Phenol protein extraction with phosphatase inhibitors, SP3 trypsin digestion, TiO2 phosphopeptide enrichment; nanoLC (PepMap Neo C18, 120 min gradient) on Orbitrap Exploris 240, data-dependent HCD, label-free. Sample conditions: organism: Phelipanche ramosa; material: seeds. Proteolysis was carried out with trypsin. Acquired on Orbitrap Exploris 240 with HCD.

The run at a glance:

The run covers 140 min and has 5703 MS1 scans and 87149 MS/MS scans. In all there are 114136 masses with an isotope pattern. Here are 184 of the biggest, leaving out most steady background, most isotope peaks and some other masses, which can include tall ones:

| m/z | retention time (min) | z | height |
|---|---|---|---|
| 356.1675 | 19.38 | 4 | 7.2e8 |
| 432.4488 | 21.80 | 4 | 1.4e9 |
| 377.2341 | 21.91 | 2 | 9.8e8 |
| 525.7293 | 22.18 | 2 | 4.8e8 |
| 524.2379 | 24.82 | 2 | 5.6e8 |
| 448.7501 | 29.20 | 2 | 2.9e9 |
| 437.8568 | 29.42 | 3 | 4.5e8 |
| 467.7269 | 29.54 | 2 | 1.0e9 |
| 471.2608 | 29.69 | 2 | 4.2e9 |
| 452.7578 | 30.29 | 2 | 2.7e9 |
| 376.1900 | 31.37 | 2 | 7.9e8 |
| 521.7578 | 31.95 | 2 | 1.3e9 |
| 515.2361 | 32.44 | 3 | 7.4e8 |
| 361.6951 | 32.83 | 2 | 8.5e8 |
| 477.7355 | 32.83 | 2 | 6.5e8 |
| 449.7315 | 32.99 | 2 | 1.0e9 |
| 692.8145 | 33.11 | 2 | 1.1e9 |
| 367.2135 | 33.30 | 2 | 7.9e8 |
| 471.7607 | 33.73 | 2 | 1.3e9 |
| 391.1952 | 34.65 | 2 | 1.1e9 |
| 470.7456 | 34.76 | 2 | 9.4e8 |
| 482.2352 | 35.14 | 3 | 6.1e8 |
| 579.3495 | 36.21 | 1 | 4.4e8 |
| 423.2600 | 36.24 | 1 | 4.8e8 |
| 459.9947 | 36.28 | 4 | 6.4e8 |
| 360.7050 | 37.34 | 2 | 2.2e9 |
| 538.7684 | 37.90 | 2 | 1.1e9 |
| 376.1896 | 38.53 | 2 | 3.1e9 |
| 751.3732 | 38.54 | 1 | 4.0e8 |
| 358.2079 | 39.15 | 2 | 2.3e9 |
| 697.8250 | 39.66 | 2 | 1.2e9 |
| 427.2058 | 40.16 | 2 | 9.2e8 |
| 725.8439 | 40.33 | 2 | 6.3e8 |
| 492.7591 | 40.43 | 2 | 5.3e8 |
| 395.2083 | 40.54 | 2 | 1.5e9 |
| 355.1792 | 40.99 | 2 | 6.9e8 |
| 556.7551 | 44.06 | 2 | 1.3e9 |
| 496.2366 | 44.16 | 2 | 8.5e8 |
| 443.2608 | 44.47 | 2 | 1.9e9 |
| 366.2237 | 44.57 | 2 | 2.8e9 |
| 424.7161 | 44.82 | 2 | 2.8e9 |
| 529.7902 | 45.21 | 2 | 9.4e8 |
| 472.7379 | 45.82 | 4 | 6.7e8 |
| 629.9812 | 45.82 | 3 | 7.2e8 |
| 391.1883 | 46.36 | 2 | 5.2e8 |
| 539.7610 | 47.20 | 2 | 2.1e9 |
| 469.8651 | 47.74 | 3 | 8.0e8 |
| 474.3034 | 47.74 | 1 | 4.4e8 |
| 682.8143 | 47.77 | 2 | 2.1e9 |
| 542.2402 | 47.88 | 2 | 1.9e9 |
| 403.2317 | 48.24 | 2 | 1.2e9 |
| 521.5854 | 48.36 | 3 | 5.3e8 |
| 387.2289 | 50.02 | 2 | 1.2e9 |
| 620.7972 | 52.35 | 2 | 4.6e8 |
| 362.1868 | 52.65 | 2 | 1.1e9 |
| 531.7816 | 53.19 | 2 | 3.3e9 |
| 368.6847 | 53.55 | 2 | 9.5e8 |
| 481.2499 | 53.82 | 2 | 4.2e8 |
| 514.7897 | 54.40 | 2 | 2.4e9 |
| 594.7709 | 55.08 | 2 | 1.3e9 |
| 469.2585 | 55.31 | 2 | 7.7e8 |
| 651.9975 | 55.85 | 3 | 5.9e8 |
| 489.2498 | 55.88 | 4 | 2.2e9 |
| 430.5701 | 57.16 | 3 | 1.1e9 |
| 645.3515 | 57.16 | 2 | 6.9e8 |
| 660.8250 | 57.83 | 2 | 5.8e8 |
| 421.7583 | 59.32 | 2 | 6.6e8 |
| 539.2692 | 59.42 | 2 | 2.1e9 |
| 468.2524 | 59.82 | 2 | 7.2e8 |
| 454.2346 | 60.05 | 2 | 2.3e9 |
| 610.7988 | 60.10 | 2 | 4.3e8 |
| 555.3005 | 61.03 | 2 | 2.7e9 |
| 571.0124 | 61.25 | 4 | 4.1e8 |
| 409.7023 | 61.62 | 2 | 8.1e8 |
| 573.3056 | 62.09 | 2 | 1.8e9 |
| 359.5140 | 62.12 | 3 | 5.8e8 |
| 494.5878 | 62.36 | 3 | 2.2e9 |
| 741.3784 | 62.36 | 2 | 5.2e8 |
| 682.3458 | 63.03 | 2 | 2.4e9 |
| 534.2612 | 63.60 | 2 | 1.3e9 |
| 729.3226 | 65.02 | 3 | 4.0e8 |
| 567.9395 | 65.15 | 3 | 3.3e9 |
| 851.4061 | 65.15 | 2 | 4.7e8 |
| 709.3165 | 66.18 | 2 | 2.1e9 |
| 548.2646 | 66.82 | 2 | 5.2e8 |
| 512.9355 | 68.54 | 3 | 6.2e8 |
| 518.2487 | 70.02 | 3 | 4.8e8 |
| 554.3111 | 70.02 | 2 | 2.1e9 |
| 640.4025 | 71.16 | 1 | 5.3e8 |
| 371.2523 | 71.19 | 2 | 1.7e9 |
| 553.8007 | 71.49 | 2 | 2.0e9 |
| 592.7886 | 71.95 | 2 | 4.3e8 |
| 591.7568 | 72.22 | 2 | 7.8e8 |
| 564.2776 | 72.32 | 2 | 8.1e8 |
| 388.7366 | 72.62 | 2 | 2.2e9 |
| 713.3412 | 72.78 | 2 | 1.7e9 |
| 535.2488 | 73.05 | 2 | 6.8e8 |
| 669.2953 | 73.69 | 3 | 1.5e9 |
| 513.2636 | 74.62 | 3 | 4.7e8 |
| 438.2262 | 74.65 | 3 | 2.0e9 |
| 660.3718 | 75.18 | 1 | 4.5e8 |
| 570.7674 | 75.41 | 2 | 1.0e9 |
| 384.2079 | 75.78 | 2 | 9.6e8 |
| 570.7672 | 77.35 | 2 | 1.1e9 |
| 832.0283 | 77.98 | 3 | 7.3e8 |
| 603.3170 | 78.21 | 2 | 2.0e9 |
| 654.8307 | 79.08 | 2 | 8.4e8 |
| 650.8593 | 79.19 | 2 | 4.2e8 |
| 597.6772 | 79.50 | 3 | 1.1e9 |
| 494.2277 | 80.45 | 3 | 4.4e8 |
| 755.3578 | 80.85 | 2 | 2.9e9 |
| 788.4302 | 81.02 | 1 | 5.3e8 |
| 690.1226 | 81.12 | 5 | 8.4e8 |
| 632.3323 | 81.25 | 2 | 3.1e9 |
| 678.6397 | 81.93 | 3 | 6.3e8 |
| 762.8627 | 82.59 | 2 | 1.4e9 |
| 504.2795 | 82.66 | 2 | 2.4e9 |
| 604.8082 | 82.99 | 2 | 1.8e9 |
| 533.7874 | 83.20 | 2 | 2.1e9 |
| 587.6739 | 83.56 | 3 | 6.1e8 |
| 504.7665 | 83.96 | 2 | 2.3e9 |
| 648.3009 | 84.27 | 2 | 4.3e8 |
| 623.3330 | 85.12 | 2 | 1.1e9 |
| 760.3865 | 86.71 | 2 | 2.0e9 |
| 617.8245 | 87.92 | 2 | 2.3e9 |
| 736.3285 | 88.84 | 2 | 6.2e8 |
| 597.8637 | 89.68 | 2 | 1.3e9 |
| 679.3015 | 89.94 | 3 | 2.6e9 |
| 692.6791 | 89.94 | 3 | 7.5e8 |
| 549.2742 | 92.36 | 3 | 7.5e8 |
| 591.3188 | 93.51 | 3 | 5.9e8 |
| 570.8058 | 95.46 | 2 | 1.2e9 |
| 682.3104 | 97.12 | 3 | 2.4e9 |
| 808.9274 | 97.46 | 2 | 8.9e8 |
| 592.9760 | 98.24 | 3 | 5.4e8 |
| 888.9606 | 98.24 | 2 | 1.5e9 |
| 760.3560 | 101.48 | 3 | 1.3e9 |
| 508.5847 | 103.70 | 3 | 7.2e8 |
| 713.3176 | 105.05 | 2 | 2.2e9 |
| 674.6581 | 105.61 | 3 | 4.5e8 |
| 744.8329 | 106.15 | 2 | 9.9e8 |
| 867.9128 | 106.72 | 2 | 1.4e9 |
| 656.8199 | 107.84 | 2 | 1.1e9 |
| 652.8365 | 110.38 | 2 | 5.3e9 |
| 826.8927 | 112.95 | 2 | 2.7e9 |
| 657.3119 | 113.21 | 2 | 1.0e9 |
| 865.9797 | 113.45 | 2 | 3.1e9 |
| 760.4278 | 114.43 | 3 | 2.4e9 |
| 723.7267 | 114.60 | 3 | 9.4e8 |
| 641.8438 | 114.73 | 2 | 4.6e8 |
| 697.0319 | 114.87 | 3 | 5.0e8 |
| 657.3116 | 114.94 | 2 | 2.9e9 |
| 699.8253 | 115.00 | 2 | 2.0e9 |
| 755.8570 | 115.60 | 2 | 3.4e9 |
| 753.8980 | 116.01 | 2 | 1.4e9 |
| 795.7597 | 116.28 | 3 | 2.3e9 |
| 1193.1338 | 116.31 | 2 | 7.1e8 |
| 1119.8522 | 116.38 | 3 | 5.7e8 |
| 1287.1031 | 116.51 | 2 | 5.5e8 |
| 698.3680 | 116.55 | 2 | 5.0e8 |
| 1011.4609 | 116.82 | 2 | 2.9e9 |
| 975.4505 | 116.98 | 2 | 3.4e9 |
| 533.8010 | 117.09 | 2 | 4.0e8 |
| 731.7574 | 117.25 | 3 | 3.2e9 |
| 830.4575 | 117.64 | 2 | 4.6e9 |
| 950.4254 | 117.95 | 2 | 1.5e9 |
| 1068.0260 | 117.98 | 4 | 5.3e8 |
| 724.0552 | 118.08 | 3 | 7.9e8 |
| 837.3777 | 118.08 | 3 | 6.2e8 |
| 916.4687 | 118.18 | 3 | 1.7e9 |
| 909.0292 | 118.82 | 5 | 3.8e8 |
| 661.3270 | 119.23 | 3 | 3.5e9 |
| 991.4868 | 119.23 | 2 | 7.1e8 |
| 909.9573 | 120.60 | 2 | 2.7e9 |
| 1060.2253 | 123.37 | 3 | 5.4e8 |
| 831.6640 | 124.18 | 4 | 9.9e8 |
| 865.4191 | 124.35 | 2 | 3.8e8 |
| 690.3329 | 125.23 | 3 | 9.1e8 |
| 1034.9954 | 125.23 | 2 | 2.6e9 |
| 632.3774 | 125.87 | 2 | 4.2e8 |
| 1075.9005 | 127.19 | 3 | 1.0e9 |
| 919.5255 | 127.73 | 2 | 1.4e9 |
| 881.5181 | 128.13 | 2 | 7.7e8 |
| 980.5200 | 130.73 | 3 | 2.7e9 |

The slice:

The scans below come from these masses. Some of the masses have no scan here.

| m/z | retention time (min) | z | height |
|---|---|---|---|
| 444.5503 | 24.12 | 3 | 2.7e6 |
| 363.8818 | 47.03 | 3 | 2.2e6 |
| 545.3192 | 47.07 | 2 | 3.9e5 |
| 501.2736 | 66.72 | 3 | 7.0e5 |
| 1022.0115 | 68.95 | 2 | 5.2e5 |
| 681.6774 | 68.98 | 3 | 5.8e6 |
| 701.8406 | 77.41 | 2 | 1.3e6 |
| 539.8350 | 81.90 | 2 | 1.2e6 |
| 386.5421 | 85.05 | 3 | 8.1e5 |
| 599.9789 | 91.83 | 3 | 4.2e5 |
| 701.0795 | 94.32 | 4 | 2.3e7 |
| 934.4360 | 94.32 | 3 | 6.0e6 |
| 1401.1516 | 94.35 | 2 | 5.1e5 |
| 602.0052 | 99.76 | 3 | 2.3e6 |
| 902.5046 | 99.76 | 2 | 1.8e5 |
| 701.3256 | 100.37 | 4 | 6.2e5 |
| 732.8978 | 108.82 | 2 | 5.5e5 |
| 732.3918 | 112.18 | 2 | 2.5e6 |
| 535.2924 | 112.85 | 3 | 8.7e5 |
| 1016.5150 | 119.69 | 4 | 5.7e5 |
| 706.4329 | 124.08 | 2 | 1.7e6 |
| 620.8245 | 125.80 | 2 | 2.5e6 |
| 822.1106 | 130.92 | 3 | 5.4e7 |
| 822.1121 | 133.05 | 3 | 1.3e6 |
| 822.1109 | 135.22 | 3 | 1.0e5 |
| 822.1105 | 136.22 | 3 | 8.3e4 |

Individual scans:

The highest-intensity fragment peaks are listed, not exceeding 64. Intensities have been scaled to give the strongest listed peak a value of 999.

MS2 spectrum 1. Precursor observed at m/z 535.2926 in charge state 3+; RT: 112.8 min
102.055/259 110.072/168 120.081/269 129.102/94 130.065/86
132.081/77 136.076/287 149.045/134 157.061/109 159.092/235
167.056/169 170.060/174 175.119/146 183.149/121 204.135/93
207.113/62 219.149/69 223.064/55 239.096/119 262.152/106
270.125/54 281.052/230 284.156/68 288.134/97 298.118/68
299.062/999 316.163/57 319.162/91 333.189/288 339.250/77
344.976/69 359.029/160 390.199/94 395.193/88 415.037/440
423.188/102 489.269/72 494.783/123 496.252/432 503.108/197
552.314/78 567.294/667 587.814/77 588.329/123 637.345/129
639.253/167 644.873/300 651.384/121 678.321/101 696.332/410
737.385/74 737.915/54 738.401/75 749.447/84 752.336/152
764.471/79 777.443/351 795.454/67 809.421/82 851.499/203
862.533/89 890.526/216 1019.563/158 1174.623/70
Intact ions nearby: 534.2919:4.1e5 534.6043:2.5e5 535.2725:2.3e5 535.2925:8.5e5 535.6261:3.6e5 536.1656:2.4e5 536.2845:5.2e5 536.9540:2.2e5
Candidate: EWLRPLLEAYASR
Confidence: 0.99
Not ruled out: none
Assignments: a1+ at 102.055 | immonium Y at 136.076 | immonium W at 159.092 | y1+ at 175.119 | y2+ at 262.152 | b4-H2O++ at 284.156 | a2+ at 288.134 | b2-H2O+ at 298.118 | y3-NH3+ at 316.163 | y3+ at 333.189 | y4+ at 496.252 | y5+ at 567.294 | y10++ at 588.329 | y11++ at 644.873 | y6-H2O+ at 678.321 | y6+ at 696.332 | y12++ at 737.915 | b6-H2O+ at 777.443 | b6+ at 795.454 | y7+ at 809.421 | b7-H2O+ at 890.526 | y9+ at 1019.563

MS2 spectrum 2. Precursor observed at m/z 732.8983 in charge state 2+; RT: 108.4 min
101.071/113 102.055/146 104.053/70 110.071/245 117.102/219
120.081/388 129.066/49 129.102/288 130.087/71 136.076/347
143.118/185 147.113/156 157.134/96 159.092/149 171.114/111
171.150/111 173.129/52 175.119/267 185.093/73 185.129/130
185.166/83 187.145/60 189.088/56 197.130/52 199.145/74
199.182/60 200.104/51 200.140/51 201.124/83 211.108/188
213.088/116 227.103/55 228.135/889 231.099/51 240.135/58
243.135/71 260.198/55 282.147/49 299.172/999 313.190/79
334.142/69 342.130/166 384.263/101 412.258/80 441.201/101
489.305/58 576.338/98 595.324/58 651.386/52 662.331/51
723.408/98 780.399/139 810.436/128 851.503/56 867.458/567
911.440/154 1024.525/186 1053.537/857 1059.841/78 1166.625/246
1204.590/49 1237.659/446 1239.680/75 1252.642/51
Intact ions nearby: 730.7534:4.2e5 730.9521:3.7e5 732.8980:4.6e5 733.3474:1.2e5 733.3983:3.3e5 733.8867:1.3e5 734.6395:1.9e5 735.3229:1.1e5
Candidate: VQALWGSFSTQLK
Confidence: 0.99
Not ruled out: none
Assignments: immonium Q at 101.071 | immonium F at 120.081 | y1-H2O+ at 129.102 | y1-NH3+ at 130.087 | y1+ at 147.113 | internal AL-CO at 157.134 | immonium W at 159.092 | internal AL at 185.129 | internal ST at 189.088 | internal QA at 200.104 | a2+ at 200.140 | b2-NH3+ at 211.108 | b2+ at 228.135 | y2+ at 260.198 | b3-NH3+ at 282.147 | b3+ at 299.172 | internal QAL at 313.190 | a4+ at 384.263 | b4+ at 412.258 | y4+ at 489.305 | y5+ at 576.338 | y6+ at 723.408 | y7+ at 810.436 | y8+ at 867.458 | y9+ at 1053.537 | y10+ at 1166.625 | y11+ at 1237.659

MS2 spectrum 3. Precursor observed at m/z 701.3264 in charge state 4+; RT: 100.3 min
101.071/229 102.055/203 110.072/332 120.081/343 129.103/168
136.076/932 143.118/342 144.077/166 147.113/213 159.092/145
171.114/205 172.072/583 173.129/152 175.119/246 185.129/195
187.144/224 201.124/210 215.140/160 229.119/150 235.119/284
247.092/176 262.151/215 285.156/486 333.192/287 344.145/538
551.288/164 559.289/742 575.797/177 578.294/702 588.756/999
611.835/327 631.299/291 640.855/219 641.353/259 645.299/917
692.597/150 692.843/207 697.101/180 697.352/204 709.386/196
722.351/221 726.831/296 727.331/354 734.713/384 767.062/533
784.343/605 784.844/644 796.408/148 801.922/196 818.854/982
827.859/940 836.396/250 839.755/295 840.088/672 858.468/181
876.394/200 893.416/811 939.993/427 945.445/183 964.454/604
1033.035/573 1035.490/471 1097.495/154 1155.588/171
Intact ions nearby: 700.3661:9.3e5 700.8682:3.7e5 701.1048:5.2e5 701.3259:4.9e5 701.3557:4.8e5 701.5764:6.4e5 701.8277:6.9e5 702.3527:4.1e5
Candidate: VGGAN[Deamidated]HSHATQDLYDSIAAGNYPEWK
Confidence: 0.65
Not ruled out: VGGANHSHATQ[Deamidated]DLYDSIAAGNYPEWK - 0.20
Assignments for the leading candidate: immonium Q at 101.071 | immonium E at 102.055 | immonium H at 110.072 | a2+ at 129.103 | immonium Y at 136.076 | internal GN-CO at 144.077 | y1+ at 147.113 | immonium W at 159.092 | internal GN at 172.072 | internal SI-CO at 173.129 | internal IA at 185.129 | internal SI at 201.124 | internal DL at 229.119 | b4+ at 285.156 | y2+ at 333.192 | y4+ at 559.289 | b12++ at 588.756 | b13++ at 645.299 | y5+ at 722.351 | b14++ at 726.831 | b14++ 13C at 727.331 | b15++ at 784.343 | b15++ 13C at 784.844 | b16-H2O++ at 818.854 | b16++ at 827.859 | y6+ at 836.396 | y7-NH3+ at 876.394 | y7+ at 893.416 | y8+ at 964.454 | y9+ at 1035.490

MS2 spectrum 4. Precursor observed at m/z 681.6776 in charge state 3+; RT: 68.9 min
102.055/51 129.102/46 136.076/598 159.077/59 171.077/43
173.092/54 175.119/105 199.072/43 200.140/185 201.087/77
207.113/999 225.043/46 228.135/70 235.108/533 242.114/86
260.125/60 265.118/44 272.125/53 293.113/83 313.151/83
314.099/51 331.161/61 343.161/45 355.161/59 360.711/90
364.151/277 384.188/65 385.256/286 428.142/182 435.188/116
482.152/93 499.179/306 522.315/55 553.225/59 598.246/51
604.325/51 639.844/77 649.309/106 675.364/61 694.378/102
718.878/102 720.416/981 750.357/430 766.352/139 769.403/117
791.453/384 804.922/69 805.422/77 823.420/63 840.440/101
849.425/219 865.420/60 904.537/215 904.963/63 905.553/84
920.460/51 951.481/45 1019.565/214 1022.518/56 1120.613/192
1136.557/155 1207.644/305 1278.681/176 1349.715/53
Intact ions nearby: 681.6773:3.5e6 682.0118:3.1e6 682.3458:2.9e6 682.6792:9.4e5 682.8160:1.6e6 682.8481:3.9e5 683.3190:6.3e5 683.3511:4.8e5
Candidate: AYEAATATASSDLAPTHPIR
Confidence: 0.99
Not ruled out: none
Assignments: immonium E at 102.055 | immonium Y at 136.076 | internal AS at 159.077 | internal AT at 173.092 | y1+ at 175.119 | internal EA at 201.087 | a2+ at 207.113 | b2+ at 235.108 | internal TAS-H2O at 242.114 | internal TAS at 260.125 | internal YE-CO at 265.118 | internal EAA at 272.125 | internal YE at 293.113 | internal ATAS at 331.161 | y6++ at 360.711 | b3+ at 364.151 | y3+ at 385.256 | b4+ at 435.188 | y4+ at 522.315 | y14++ at 718.878 | y6+ at 720.416 | y15++ at 769.403 | y7+ at 791.453 | y16++ at 804.922 | y16++ 13C at 805.422 | y17++ at 840.440 | y8+ at 904.537 | y18++ at 904.963 | y9+ at 1019.565

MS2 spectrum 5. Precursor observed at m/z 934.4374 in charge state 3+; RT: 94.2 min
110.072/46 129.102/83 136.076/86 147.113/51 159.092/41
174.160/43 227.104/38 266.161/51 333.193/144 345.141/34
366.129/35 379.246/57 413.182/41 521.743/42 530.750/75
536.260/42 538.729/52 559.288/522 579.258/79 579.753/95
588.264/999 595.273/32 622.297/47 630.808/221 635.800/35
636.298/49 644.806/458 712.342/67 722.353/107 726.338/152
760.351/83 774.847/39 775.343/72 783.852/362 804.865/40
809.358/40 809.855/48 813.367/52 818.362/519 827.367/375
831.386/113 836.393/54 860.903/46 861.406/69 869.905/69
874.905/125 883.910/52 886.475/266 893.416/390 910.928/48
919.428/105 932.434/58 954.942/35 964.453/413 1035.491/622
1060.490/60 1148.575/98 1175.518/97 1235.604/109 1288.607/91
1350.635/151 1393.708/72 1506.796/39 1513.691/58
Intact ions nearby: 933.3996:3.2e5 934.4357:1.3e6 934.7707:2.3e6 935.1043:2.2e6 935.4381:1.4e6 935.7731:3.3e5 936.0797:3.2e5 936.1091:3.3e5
Candidate: VGGANHSHATQDLYDSIAAGNYPEWK
Confidence: 0.99
Not ruled out: none
Assignments: immonium H at 110.072 | a2+ at 129.102 | immonium Y at 136.076 | y1+ at 147.113 | immonium W at 159.092 | internal PE at 227.104 | y2+ at 333.193 | internal TQD at 345.141 | internal YDS at 366.129 | internal PEW at 413.182 | b11-H2O++ at 521.743 | b11++ at 530.750 | b6+ at 536.260 | y4+ at 559.288 | b12-H2O++ at 579.258 | b12-NH3++ at 579.753 | b12++ at 588.264 | b13-H2O++ at 635.800 | b13-NH3++ at 636.298 | b13++ at 644.806 | y5+ at 722.353 | b14++ at 726.338 | b8+ at 760.351 | b15-H2O++ at 774.847 | b15-NH3++ at 775.343 | b15++ at 783.852 | b16-H2O++ at 818.362 | b16++ at 827.367 | b9+ at 831.386 | y6+ at 836.393 | b17-H2O++ at 874.905 | b17++ at 883.910 | y7+ at 893.416 | b18++ at 919.428 | b10+ at 932.434 | b19++ at 954.942 | y8+ at 964.453 | y9+ at 1035.491 | b11+ at 1060.490 | y10+ at 1148.575 | b12+ at 1175.518 | y11+ at 1235.604 | b13+ at 1288.607 | y12+ at 1350.635 | y13+ at 1513.691

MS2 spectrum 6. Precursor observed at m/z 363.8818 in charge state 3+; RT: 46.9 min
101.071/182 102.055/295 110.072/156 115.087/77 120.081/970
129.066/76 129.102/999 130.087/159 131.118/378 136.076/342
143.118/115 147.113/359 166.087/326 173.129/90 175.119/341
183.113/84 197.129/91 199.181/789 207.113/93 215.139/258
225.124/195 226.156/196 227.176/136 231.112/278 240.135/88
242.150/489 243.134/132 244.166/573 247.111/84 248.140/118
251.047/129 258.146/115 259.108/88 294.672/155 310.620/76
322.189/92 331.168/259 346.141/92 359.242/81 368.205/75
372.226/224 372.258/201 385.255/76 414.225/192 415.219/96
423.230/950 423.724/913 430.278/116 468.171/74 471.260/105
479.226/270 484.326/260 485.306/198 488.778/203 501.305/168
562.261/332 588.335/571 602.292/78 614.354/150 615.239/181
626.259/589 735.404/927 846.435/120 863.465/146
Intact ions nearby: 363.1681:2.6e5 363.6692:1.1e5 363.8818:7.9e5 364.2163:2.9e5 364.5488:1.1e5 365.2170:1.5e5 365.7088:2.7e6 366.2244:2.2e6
Candidate: IIQFSEKPK
Confidence: 0.99
Not ruled out: none
Assignments: immonium Q at 101.071 | immonium E at 102.055 | immonium F at 120.081 | y1-H2O+ at 129.102 | y1-NH3+ at 130.087 | y1+ at 147.113 | a2+ at 199.181 | y2-H2O+ at 226.156 | b2+ at 227.176 | internal EK-H2O at 240.135 | y4-H2O++ at 242.150 | y2+ at 244.166 | internal EK at 258.146 | y5++ at 294.672 | y6++ at 368.205 | y3+ at 372.258 | y7-H2O++ at 423.230 | y7-NH3++ at 423.724 | y8++ at 488.778 | y4+ at 501.305 | y5+ at 588.335 | y6+ at 735.404 | y7-NH3+ at 846.435 | y7+ at 863.465

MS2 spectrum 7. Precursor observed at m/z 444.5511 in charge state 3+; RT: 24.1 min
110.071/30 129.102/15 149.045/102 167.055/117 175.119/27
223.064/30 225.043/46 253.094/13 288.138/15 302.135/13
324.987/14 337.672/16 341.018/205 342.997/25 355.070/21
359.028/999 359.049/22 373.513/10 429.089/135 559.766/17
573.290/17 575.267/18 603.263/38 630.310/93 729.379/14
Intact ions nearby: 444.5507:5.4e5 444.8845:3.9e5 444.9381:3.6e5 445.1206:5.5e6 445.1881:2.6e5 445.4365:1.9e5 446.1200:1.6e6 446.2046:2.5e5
Candidate: GGVHDHVGGGFHR
Confidence: 0.90
Not ruled out: none
Assignments: immonium H at 110.071 | y1+ at 175.119 | b6++ at 302.135 | y10+++ at 373.513 | y10++ at 559.766 | y5+ at 573.290 | a6+ at 575.267 | b6+ at 603.263 | y6+ at 630.310 | y7+ at 729.379

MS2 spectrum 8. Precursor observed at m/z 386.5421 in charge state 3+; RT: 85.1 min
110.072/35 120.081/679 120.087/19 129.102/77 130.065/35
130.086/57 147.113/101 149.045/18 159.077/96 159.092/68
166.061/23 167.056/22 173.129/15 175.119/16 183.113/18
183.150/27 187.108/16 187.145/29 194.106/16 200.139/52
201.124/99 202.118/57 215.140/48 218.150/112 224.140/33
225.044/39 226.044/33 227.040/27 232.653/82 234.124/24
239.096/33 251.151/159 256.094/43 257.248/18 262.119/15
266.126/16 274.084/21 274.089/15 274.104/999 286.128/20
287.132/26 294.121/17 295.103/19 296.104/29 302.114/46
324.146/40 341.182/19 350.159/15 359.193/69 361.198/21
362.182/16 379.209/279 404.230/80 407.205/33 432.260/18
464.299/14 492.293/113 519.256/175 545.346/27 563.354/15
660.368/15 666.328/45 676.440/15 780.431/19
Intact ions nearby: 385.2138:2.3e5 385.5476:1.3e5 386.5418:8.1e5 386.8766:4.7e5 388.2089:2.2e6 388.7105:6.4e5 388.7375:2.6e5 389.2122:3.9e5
Candidate: IHQIFDWAK
Confidence: 0.50
Not ruled out: IHQLFDWAK - 0.50
Assignments for the leading candidate: immonium H at 110.072 | immonium F at 120.081 | y1-H2O+ at 129.102 | y1-NH3+ at 130.086 | y1+ at 147.113 | immonium W at 159.092 | y3-NH3++ at 194.106 | y2-H2O+ at 200.139 | y2-NH3+ at 201.124 | y2+ at 218.150 | b2+ at 251.151 | internal HQ at 266.126 | internal DW at 302.114 | b3-H2O+ at 361.198 | b3-NH3+ at 362.182 | b3+ at 379.209 | y3+ at 404.230 | a4+ at 464.299 | b4+ at 492.293 | y4+ at 519.256 | y5+ at 666.328

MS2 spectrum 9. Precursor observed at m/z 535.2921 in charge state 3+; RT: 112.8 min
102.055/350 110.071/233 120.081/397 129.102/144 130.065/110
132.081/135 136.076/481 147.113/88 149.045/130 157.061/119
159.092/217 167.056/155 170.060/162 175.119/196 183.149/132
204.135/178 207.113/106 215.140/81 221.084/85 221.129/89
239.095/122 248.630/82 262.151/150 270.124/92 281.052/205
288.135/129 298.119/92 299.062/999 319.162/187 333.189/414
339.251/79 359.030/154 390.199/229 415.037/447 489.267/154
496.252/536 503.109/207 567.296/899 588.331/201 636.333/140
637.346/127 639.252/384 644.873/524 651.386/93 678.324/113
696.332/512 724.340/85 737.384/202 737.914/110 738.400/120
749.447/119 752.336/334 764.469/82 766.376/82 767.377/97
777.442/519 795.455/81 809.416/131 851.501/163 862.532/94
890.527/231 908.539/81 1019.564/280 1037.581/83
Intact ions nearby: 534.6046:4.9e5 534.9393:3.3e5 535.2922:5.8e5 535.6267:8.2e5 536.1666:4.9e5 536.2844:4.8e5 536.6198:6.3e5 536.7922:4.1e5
The same precursor as scan 1 and at about the same time. The peaks in common include scan 1's y2+, y3+, y4+, y6+, y7+, y10++, y11++ and y12++.
Candidate: EWLRPLLEAYASR
Confidence: 0.99
Not ruled out: none
Assignments: a1+ at 102.055 | immonium Y at 136.076 | immonium W at 159.092 | y1+ at 175.119 | y4++ at 248.630 | y2+ at 262.151 | a2+ at 288.135 | b2-H2O+ at 298.119 | y3+ at 333.189 | y4+ at 496.252 | y10++ at 588.331 | y11++ at 644.873 | y6-H2O+ at 678.324 | y6+ at 696.332 | y12++ at 737.914 | b6-H2O+ at 777.442 | b6+ at 795.455 | y7+ at 809.416 | b7-H2O+ at 890.527 | b7+ at 908.539 | b8+ at 1037.581

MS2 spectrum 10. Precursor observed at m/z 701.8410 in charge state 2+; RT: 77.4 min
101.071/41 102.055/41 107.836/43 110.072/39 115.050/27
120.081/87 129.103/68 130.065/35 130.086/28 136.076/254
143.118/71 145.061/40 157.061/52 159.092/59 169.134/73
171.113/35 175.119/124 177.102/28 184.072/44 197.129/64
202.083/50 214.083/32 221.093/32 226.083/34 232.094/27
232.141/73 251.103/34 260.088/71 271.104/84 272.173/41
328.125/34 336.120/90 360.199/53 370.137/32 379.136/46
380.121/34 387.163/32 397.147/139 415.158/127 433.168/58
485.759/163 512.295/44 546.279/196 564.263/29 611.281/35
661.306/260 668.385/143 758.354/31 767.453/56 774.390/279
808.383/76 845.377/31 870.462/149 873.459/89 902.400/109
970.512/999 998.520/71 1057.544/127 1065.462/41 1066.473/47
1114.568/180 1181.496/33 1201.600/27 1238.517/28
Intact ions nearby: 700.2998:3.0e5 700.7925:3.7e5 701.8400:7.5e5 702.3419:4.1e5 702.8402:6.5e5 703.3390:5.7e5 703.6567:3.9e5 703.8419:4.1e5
Candidate: GGSSGSPVIDWQGR
Confidence: 0.99
Not ruled out: none
Assignments: immonium Q at 101.071 | b2+ at 115.050 | internal GS at 145.061 | immonium W at 159.092 | internal PV-CO at 169.134 | y1+ at 175.119 | b3-H2O+ at 184.072 | internal PV at 197.129 | b3+ at 202.083 | internal GSS-H2O at 214.083 | internal GSS at 232.094 | y2+ at 232.141 | b4-H2O+ at 271.104 | b5-H2O+ at 328.125 | y3+ at 360.199 | b6-H2O+ at 415.158 | b6+ at 433.168 | y8++ at 485.759 | y4+ at 546.279 | b8-H2O+ at 611.281 | y5+ at 661.306 | y6+ at 774.390 | y7+ at 873.459 | y8+ at 970.512 | y9+ at 1057.544 | y10+ at 1114.568 | y11+ at 1201.600

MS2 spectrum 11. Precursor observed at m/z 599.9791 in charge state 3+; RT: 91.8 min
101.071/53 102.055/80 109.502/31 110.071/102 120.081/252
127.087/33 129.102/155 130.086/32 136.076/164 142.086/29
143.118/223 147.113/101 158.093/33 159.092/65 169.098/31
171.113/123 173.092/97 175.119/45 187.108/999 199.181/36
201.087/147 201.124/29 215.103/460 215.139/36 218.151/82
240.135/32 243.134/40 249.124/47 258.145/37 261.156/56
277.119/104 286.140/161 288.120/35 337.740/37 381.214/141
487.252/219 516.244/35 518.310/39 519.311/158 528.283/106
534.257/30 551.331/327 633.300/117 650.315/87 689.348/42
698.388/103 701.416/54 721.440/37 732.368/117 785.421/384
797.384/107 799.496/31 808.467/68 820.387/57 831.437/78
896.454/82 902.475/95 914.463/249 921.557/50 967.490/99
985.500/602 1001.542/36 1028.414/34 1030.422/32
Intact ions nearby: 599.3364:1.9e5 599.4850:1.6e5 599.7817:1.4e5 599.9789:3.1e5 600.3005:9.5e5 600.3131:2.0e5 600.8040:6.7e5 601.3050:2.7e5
Candidate: KFGGNEVVAVFYPENK
Confidence: 0.99
Not ruled out: none
Assignments: immonium E at 102.055 | immonium F at 120.081 | y1-H2O+ at 129.102 | y1-NH3+ at 130.086 | immonium Y at 136.076 | y1+ at 147.113 | b3-H2O++ at 158.093 | y2+ at 261.156 | y4+ at 487.252 | b6+ at 633.300 | y5+ at 650.315 | b7+ at 732.368 | y6+ at 797.384 | b8+ at 831.437 | y7+ at 896.454 | b9+ at 902.475 | y8+ at 967.490 | b10+ at 1001.542

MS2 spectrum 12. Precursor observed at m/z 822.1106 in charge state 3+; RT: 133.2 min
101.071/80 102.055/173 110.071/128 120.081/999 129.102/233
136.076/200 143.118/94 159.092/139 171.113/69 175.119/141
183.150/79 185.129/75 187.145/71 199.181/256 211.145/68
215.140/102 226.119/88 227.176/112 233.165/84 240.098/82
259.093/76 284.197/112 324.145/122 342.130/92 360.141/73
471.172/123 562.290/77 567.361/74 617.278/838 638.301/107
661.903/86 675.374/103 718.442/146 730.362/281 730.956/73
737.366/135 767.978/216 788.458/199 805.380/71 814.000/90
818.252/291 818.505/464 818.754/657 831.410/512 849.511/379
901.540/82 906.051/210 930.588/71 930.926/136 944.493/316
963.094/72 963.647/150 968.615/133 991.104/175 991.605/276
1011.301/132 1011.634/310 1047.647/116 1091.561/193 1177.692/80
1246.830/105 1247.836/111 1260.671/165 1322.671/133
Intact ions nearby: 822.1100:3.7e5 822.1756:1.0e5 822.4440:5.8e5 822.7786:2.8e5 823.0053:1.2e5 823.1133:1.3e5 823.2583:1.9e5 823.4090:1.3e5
Candidate: none found

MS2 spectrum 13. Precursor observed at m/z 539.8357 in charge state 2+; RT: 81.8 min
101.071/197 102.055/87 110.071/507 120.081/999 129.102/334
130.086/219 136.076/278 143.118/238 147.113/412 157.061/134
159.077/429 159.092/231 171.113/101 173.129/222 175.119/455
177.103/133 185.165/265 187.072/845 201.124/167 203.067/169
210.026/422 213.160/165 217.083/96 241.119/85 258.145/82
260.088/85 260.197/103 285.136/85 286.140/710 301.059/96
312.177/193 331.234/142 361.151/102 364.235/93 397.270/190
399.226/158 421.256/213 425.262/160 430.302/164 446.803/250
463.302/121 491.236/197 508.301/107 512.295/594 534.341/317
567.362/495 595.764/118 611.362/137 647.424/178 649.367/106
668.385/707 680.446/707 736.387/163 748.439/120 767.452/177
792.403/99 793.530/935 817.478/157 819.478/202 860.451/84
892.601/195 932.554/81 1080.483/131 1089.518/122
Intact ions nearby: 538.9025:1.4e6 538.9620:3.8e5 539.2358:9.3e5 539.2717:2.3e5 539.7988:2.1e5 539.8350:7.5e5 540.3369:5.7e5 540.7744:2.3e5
Candidate: DAVILHVAIK
Confidence: 0.99
Not ruled out: none
Assignments: immonium H at 110.071 | y1-H2O+ at 129.102 | y1-NH3+ at 130.086 | internal AV-CO at 143.118 | y1+ at 147.113 | a2+ at 159.077 | internal AV at 171.113 | internal VI-CO at 185.165 | b2+ at 187.072 | internal VI at 213.160 | a3+ at 258.145 | y2+ at 260.197 | b3+ at 286.140 | y3+ at 331.234 | internal ILH at 364.235 | y7++ at 397.270 | b4+ at 399.226 | internal LHVA at 421.256 | y4+ at 430.302 | y8++ at 446.803 | internal VILH at 463.302 | y5+ at 567.362 | b6+ at 649.367 | y6+ at 680.446 | b7+ at 748.439 | y7+ at 793.530 | b8+ at 819.478 | y8+ at 892.601 | b9+ at 932.554

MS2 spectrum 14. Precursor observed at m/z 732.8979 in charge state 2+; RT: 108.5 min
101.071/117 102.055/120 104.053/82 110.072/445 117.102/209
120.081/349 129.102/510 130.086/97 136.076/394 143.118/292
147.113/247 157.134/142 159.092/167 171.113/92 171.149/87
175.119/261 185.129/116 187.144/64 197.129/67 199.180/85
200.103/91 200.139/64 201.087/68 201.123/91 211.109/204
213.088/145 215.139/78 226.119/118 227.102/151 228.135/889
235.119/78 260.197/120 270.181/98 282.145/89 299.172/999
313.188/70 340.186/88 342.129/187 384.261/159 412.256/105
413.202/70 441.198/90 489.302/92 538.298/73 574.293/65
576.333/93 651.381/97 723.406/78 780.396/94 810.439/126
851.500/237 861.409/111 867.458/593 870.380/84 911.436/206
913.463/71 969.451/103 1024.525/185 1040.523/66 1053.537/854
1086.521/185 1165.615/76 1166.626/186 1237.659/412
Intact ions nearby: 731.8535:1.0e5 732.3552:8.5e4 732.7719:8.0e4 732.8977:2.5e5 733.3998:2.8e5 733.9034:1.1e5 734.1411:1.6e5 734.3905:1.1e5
Same precursor as scan 2 and at about the same time. The peaks in common include that scan's y4+, y5+, y6+, y7+, y8+, y9+, y10+ and y11+.
Candidate: VQALWGSFSTQLK
Confidence: 0.99
Not ruled out: none
Assignments: immonium Q at 101.071 | immonium F at 120.081 | y1-H2O+ at 129.102 | y1-NH3+ at 130.086 | y1+ at 147.113 | internal AL-CO at 157.134 | immonium W at 159.092 | internal AL at 185.129 | internal QA at 200.103 | a2+ at 200.139 | b2-NH3+ at 211.109 | b2+ at 228.135 | y2+ at 260.197 | b3-NH3+ at 282.145 | b3+ at 299.172 | internal QAL at 313.188 | a4+ at 384.261 | b4+ at 412.256 | y4+ at 489.302 | y5+ at 576.333 | y6+ at 723.406 | y7+ at 810.439 | y8+ at 867.458 | y9+ at 1053.537 | y10+ at 1166.626 | y11+ at 1237.659

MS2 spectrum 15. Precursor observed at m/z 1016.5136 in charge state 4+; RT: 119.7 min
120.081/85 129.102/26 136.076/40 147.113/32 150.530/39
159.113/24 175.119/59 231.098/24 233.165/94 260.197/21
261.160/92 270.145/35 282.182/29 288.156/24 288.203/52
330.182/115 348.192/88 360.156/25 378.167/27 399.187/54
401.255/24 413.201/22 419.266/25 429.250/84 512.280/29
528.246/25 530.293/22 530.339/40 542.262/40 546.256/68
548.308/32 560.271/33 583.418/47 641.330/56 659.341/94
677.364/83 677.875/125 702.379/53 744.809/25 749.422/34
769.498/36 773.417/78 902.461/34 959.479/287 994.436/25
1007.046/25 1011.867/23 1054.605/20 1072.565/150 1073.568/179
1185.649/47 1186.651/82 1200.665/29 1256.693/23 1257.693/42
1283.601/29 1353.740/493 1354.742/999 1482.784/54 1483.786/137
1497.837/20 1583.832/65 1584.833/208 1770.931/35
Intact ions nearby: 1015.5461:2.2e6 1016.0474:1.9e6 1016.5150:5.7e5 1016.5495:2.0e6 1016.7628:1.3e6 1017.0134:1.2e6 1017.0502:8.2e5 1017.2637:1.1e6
Candidate: unidentified

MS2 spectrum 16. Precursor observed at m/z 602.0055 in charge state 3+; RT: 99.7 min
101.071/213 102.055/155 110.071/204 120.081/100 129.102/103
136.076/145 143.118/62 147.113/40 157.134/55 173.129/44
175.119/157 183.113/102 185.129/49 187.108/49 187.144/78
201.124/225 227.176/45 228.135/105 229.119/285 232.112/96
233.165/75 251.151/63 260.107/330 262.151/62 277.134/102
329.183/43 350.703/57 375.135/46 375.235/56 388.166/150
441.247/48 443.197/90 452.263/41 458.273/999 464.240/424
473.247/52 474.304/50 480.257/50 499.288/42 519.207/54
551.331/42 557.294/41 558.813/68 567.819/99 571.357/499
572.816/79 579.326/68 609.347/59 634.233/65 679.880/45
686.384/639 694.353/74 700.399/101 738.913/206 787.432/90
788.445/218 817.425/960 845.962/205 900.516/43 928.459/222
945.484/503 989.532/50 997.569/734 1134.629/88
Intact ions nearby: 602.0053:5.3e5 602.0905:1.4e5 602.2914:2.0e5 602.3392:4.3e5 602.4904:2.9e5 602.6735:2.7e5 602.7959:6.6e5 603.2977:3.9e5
Candidate: LDVTQLHPLSPEVISR
Confidence: 0.98
Not ruled out: none
Assignments: immonium Q at 101.071 | immonium E at 102.055 | immonium H at 110.071 | y1+ at 175.119 | a2+ at 201.124 | b2+ at 229.119 | y2+ at 262.151 | internal VTQ at 329.183 | y6++ at 350.703 | y3+ at 375.235 | y4+ at 474.304 | internal TQLH at 480.257 | y9++ at 499.288 | b5+ at 557.294 | y10-H2O++ at 558.813 | y10++ at 567.819 | y12-NH3++ at 679.880 | y6+ at 700.399 | y13++ at 738.913 | y7+ at 787.432 | y14++ at 788.445 | y15++ at 845.962 | y8+ at 900.516 | y9+ at 997.569 | y10+ at 1134.629

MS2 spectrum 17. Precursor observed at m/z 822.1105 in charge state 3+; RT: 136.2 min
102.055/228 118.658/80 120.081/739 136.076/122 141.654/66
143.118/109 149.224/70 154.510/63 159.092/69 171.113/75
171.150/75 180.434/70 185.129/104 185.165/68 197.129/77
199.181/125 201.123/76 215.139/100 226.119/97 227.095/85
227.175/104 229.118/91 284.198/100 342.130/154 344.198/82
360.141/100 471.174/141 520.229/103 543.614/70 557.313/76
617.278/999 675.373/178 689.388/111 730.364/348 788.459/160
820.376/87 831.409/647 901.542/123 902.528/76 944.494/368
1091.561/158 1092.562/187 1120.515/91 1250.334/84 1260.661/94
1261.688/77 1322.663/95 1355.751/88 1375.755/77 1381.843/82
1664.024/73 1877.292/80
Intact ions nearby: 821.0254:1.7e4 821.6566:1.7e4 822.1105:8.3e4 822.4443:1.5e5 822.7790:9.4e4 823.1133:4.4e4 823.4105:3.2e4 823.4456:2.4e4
Candidate: unidentified

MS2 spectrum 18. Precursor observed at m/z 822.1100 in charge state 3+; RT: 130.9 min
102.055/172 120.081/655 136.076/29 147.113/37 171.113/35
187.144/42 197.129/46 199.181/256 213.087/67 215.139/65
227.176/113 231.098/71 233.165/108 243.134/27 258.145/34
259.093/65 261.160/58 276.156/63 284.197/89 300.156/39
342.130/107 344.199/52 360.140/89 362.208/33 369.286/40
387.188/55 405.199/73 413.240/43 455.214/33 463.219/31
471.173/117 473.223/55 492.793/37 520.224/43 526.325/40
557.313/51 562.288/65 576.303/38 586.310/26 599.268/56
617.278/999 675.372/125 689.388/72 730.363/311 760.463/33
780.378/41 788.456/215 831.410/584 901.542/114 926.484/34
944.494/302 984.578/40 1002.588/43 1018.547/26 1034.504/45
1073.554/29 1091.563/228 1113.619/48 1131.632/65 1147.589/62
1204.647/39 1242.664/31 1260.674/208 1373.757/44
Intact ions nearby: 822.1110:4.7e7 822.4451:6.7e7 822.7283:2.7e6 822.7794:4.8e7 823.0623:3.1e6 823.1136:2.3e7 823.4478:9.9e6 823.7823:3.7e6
Candidate: unassigned

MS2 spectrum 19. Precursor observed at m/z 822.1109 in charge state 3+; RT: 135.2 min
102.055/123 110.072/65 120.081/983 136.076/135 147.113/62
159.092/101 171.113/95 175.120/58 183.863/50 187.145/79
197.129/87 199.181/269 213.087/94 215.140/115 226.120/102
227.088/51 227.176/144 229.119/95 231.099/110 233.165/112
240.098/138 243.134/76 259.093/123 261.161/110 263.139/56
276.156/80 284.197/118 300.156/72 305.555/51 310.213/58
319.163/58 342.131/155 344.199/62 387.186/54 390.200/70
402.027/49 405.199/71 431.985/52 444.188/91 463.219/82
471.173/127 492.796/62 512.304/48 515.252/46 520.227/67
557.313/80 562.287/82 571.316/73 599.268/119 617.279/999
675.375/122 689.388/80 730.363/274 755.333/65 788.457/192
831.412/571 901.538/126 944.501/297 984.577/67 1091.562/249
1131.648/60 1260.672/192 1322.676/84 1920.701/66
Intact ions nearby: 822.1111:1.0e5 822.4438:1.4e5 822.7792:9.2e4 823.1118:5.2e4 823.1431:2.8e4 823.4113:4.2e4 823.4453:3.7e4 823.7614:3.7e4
Candidate: unidentified

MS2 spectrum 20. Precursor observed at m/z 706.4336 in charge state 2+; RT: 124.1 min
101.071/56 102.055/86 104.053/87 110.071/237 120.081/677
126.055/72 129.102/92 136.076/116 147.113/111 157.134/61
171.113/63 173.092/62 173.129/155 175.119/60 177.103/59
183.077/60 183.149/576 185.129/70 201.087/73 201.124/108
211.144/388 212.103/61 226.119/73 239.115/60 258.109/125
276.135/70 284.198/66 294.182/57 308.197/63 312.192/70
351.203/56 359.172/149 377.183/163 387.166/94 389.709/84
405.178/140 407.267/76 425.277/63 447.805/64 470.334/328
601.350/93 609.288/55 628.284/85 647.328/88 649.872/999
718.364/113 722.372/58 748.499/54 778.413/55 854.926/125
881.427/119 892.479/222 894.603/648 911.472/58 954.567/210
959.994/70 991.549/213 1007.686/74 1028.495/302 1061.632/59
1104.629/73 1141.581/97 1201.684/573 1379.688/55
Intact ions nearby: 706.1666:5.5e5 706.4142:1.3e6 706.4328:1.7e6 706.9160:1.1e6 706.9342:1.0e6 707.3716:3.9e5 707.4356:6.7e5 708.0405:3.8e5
Candidate: EAGFIPTLLPLLK
Confidence: 0.45
Not ruled out: EAGFIPTILPLLK - 0.45
Assignments for the leading candidate: a1+ at 102.055 | immonium F at 120.081 | y1-H2O+ at 129.102 | y1+ at 147.113 | a2+ at 173.092 | b2-H2O+ at 183.077 | b2+ at 201.087 | b3+ at 258.109 | internal AGF at 276.135 | internal IPT-H2O at 294.182 | internal IPT at 312.192 | a4+ at 377.183 | b4-H2O+ at 387.166 | b4+ at 405.178 | internal IPTL at 425.277 | y8++ at 447.805 | y4+ at 470.334 | y8+ at 894.603 | y9+ at 1007.686

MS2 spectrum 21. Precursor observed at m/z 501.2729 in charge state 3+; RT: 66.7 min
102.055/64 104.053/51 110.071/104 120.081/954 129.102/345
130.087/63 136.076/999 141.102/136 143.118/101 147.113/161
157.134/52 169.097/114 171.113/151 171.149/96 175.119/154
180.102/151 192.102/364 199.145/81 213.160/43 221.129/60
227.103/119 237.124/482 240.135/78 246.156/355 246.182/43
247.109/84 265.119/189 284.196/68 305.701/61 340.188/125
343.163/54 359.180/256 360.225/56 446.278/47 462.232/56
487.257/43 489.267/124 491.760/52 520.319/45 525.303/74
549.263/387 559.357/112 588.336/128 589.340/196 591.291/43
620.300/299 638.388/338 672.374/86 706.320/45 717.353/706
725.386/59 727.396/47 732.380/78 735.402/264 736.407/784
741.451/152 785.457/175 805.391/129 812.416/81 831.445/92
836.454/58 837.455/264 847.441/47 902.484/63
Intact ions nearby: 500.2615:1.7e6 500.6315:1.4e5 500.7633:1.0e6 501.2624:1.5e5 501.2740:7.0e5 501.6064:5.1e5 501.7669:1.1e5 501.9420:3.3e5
Candidate: LGKPEIFPASTDAR
Confidence: 0.99
Not ruled out: none
Assignments: immonium E at 102.055 | immonium F at 120.081 | b3-H2O++ at 141.102 | a2+ at 143.118 | b2+ at 171.113 | y1+ at 175.119 | y2+ at 246.156 | internal PEI at 340.188 | y7++ at 359.180 | y4+ at 462.232 | internal PEIF at 487.257 | b5+ at 525.303 | y5+ at 549.263 | y6+ at 620.300 | b6+ at 638.388 | y7+ at 717.353 | b7+ at 785.457

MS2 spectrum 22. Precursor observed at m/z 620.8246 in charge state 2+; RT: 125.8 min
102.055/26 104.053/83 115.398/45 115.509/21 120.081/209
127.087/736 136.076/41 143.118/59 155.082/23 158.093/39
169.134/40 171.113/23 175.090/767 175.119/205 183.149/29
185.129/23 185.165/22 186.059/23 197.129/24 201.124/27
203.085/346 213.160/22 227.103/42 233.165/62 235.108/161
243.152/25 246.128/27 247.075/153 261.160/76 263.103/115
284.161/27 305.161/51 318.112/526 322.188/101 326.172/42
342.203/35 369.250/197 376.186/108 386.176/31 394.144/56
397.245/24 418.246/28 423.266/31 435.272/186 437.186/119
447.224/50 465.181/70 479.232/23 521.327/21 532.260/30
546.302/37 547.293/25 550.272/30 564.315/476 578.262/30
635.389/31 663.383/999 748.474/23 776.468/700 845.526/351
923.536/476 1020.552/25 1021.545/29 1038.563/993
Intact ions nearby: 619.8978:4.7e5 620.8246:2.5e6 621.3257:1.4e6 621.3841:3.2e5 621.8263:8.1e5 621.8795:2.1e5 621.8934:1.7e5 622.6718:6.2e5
Candidate: AMDFLVELFR
Confidence: 0.99
Not ruled out: none
Assignments: immonium E at 102.055 | immonium M at 104.053 | immonium F at 120.081 | y1-NH3+ at 158.093 | a2+ at 175.090 | y1+ at 175.119 | internal LV-CO at 185.165 | b2+ at 203.085 | internal LV at 213.160 | internal FL-CO at 233.165 | internal DF-CO at 235.108 | internal MD at 247.075 | internal FL at 261.160 | internal DF at 263.103 | y2-NH3+ at 305.161 | b3+ at 318.112 | y2+ at 322.188 | internal LVE at 342.203 | internal DFL at 376.186 | internal MDF at 394.144 | y3-NH3+ at 418.246 | y3+ at 435.272 | a4+ at 437.186 | b4+ at 465.181 | y4-H2O+ at 546.302 | y4-NH3+ at 547.293 | a5+ at 550.272 | y4+ at 564.315 | b5+ at 578.262 | y5+ at 663.383 | y6+ at 776.468 | y7+ at 923.536 | y8-H2O+ at 1020.552 | y8-NH3+ at 1021.545 | y8+ at 1038.563

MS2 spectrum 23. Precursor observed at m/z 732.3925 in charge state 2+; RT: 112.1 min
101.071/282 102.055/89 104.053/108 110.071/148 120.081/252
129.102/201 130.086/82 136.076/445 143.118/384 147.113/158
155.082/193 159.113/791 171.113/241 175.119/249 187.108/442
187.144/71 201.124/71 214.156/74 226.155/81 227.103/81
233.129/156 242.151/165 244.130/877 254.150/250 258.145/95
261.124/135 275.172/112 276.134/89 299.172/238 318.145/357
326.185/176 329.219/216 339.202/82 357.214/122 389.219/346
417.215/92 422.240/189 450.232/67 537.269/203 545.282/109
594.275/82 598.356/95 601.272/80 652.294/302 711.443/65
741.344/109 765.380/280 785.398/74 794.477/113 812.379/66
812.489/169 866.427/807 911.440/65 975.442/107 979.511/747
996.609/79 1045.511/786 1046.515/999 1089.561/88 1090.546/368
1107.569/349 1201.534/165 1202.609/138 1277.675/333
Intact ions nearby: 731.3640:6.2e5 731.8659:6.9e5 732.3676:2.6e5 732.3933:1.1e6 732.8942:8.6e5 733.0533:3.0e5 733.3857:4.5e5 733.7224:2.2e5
Candidate: SVGLQLTLDDFQK
Confidence: 0.99
Not ruled out: none
Assignments: immonium Q at 101.071 | immonium F at 120.081 | y1-H2O+ at 129.102 | y1-NH3+ at 130.086 | internal GL-CO at 143.118 | y1+ at 147.113 | a2+ at 159.113 | internal GL at 171.113 | b2+ at 187.108 | internal LQ-CO at 214.156 | internal LQ at 242.151 | b3+ at 244.130 | y2-NH3+ at 258.145 | y2+ at 275.172 | internal FQ at 276.134 | internal GLQ at 299.172 | a4+ at 329.219 | b4-H2O+ at 339.202 | b4+ at 357.214 | y3+ at 422.240 | y4+ at 537.269 | y9-H2O++ at 545.282 | b6+ at 598.356 | y5+ at 652.294 | y6+ at 765.380 | b8-H2O+ at 794.477 | b8+ at 812.489 | y7+ at 866.427 | y8+ at 979.511 | y9-H2O+ at 1089.561 | y9-NH3+ at 1090.546 | y9+ at 1107.569 | y11+ at 1277.675

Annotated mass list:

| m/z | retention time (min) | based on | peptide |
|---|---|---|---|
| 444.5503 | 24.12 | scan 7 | GGVHDHVGGGFHR |
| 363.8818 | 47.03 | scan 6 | IIQFSEKPK |
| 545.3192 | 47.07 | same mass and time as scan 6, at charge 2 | IIQFSEKPK |
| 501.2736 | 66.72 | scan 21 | LGKPEIFPASTDAR |
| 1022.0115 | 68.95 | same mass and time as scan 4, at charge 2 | AYEAATATASSDLAPTHPIR |
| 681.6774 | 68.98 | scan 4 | AYEAATATASSDLAPTHPIR |
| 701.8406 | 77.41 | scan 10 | GGSSGSPVIDWQGR |
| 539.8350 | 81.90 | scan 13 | DAVILHVAIK |
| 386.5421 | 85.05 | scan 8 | IHQIFDWAK (I or L uncertain) |
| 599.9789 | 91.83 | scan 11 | KFGGNEVVAVFYPENK |
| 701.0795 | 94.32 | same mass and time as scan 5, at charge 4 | VGGANHSHATQDLYDSIAAGNYPEWK |
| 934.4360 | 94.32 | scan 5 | VGGANHSHATQDLYDSIAAGNYPEWK |
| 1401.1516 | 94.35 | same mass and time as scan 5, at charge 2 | VGGANHSHATQDLYDSIAAGNYPEWK |
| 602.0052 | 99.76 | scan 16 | LDVTQLHPLSPEVISR |
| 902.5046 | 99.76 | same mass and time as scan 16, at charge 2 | LDVTQLHPLSPEVISR |
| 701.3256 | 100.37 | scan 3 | VGGAN[Deamidated]HSHATQDLYDSIAAGNYPEWK (site uncertain) |
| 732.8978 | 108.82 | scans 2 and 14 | VQALWGSFSTQLK |
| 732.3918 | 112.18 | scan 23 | SVGLQLTLDDFQK |
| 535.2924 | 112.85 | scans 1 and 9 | EWLRPLLEAYASR |
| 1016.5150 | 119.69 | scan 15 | unknown |
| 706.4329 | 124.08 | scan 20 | EAGFIPTLLPLLK (I or L uncertain) |
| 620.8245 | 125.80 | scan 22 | AMDFLVELFR |
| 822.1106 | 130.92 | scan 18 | unknown |
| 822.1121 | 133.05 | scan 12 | unknown |
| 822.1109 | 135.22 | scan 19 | unknown |
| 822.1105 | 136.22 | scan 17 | unknown |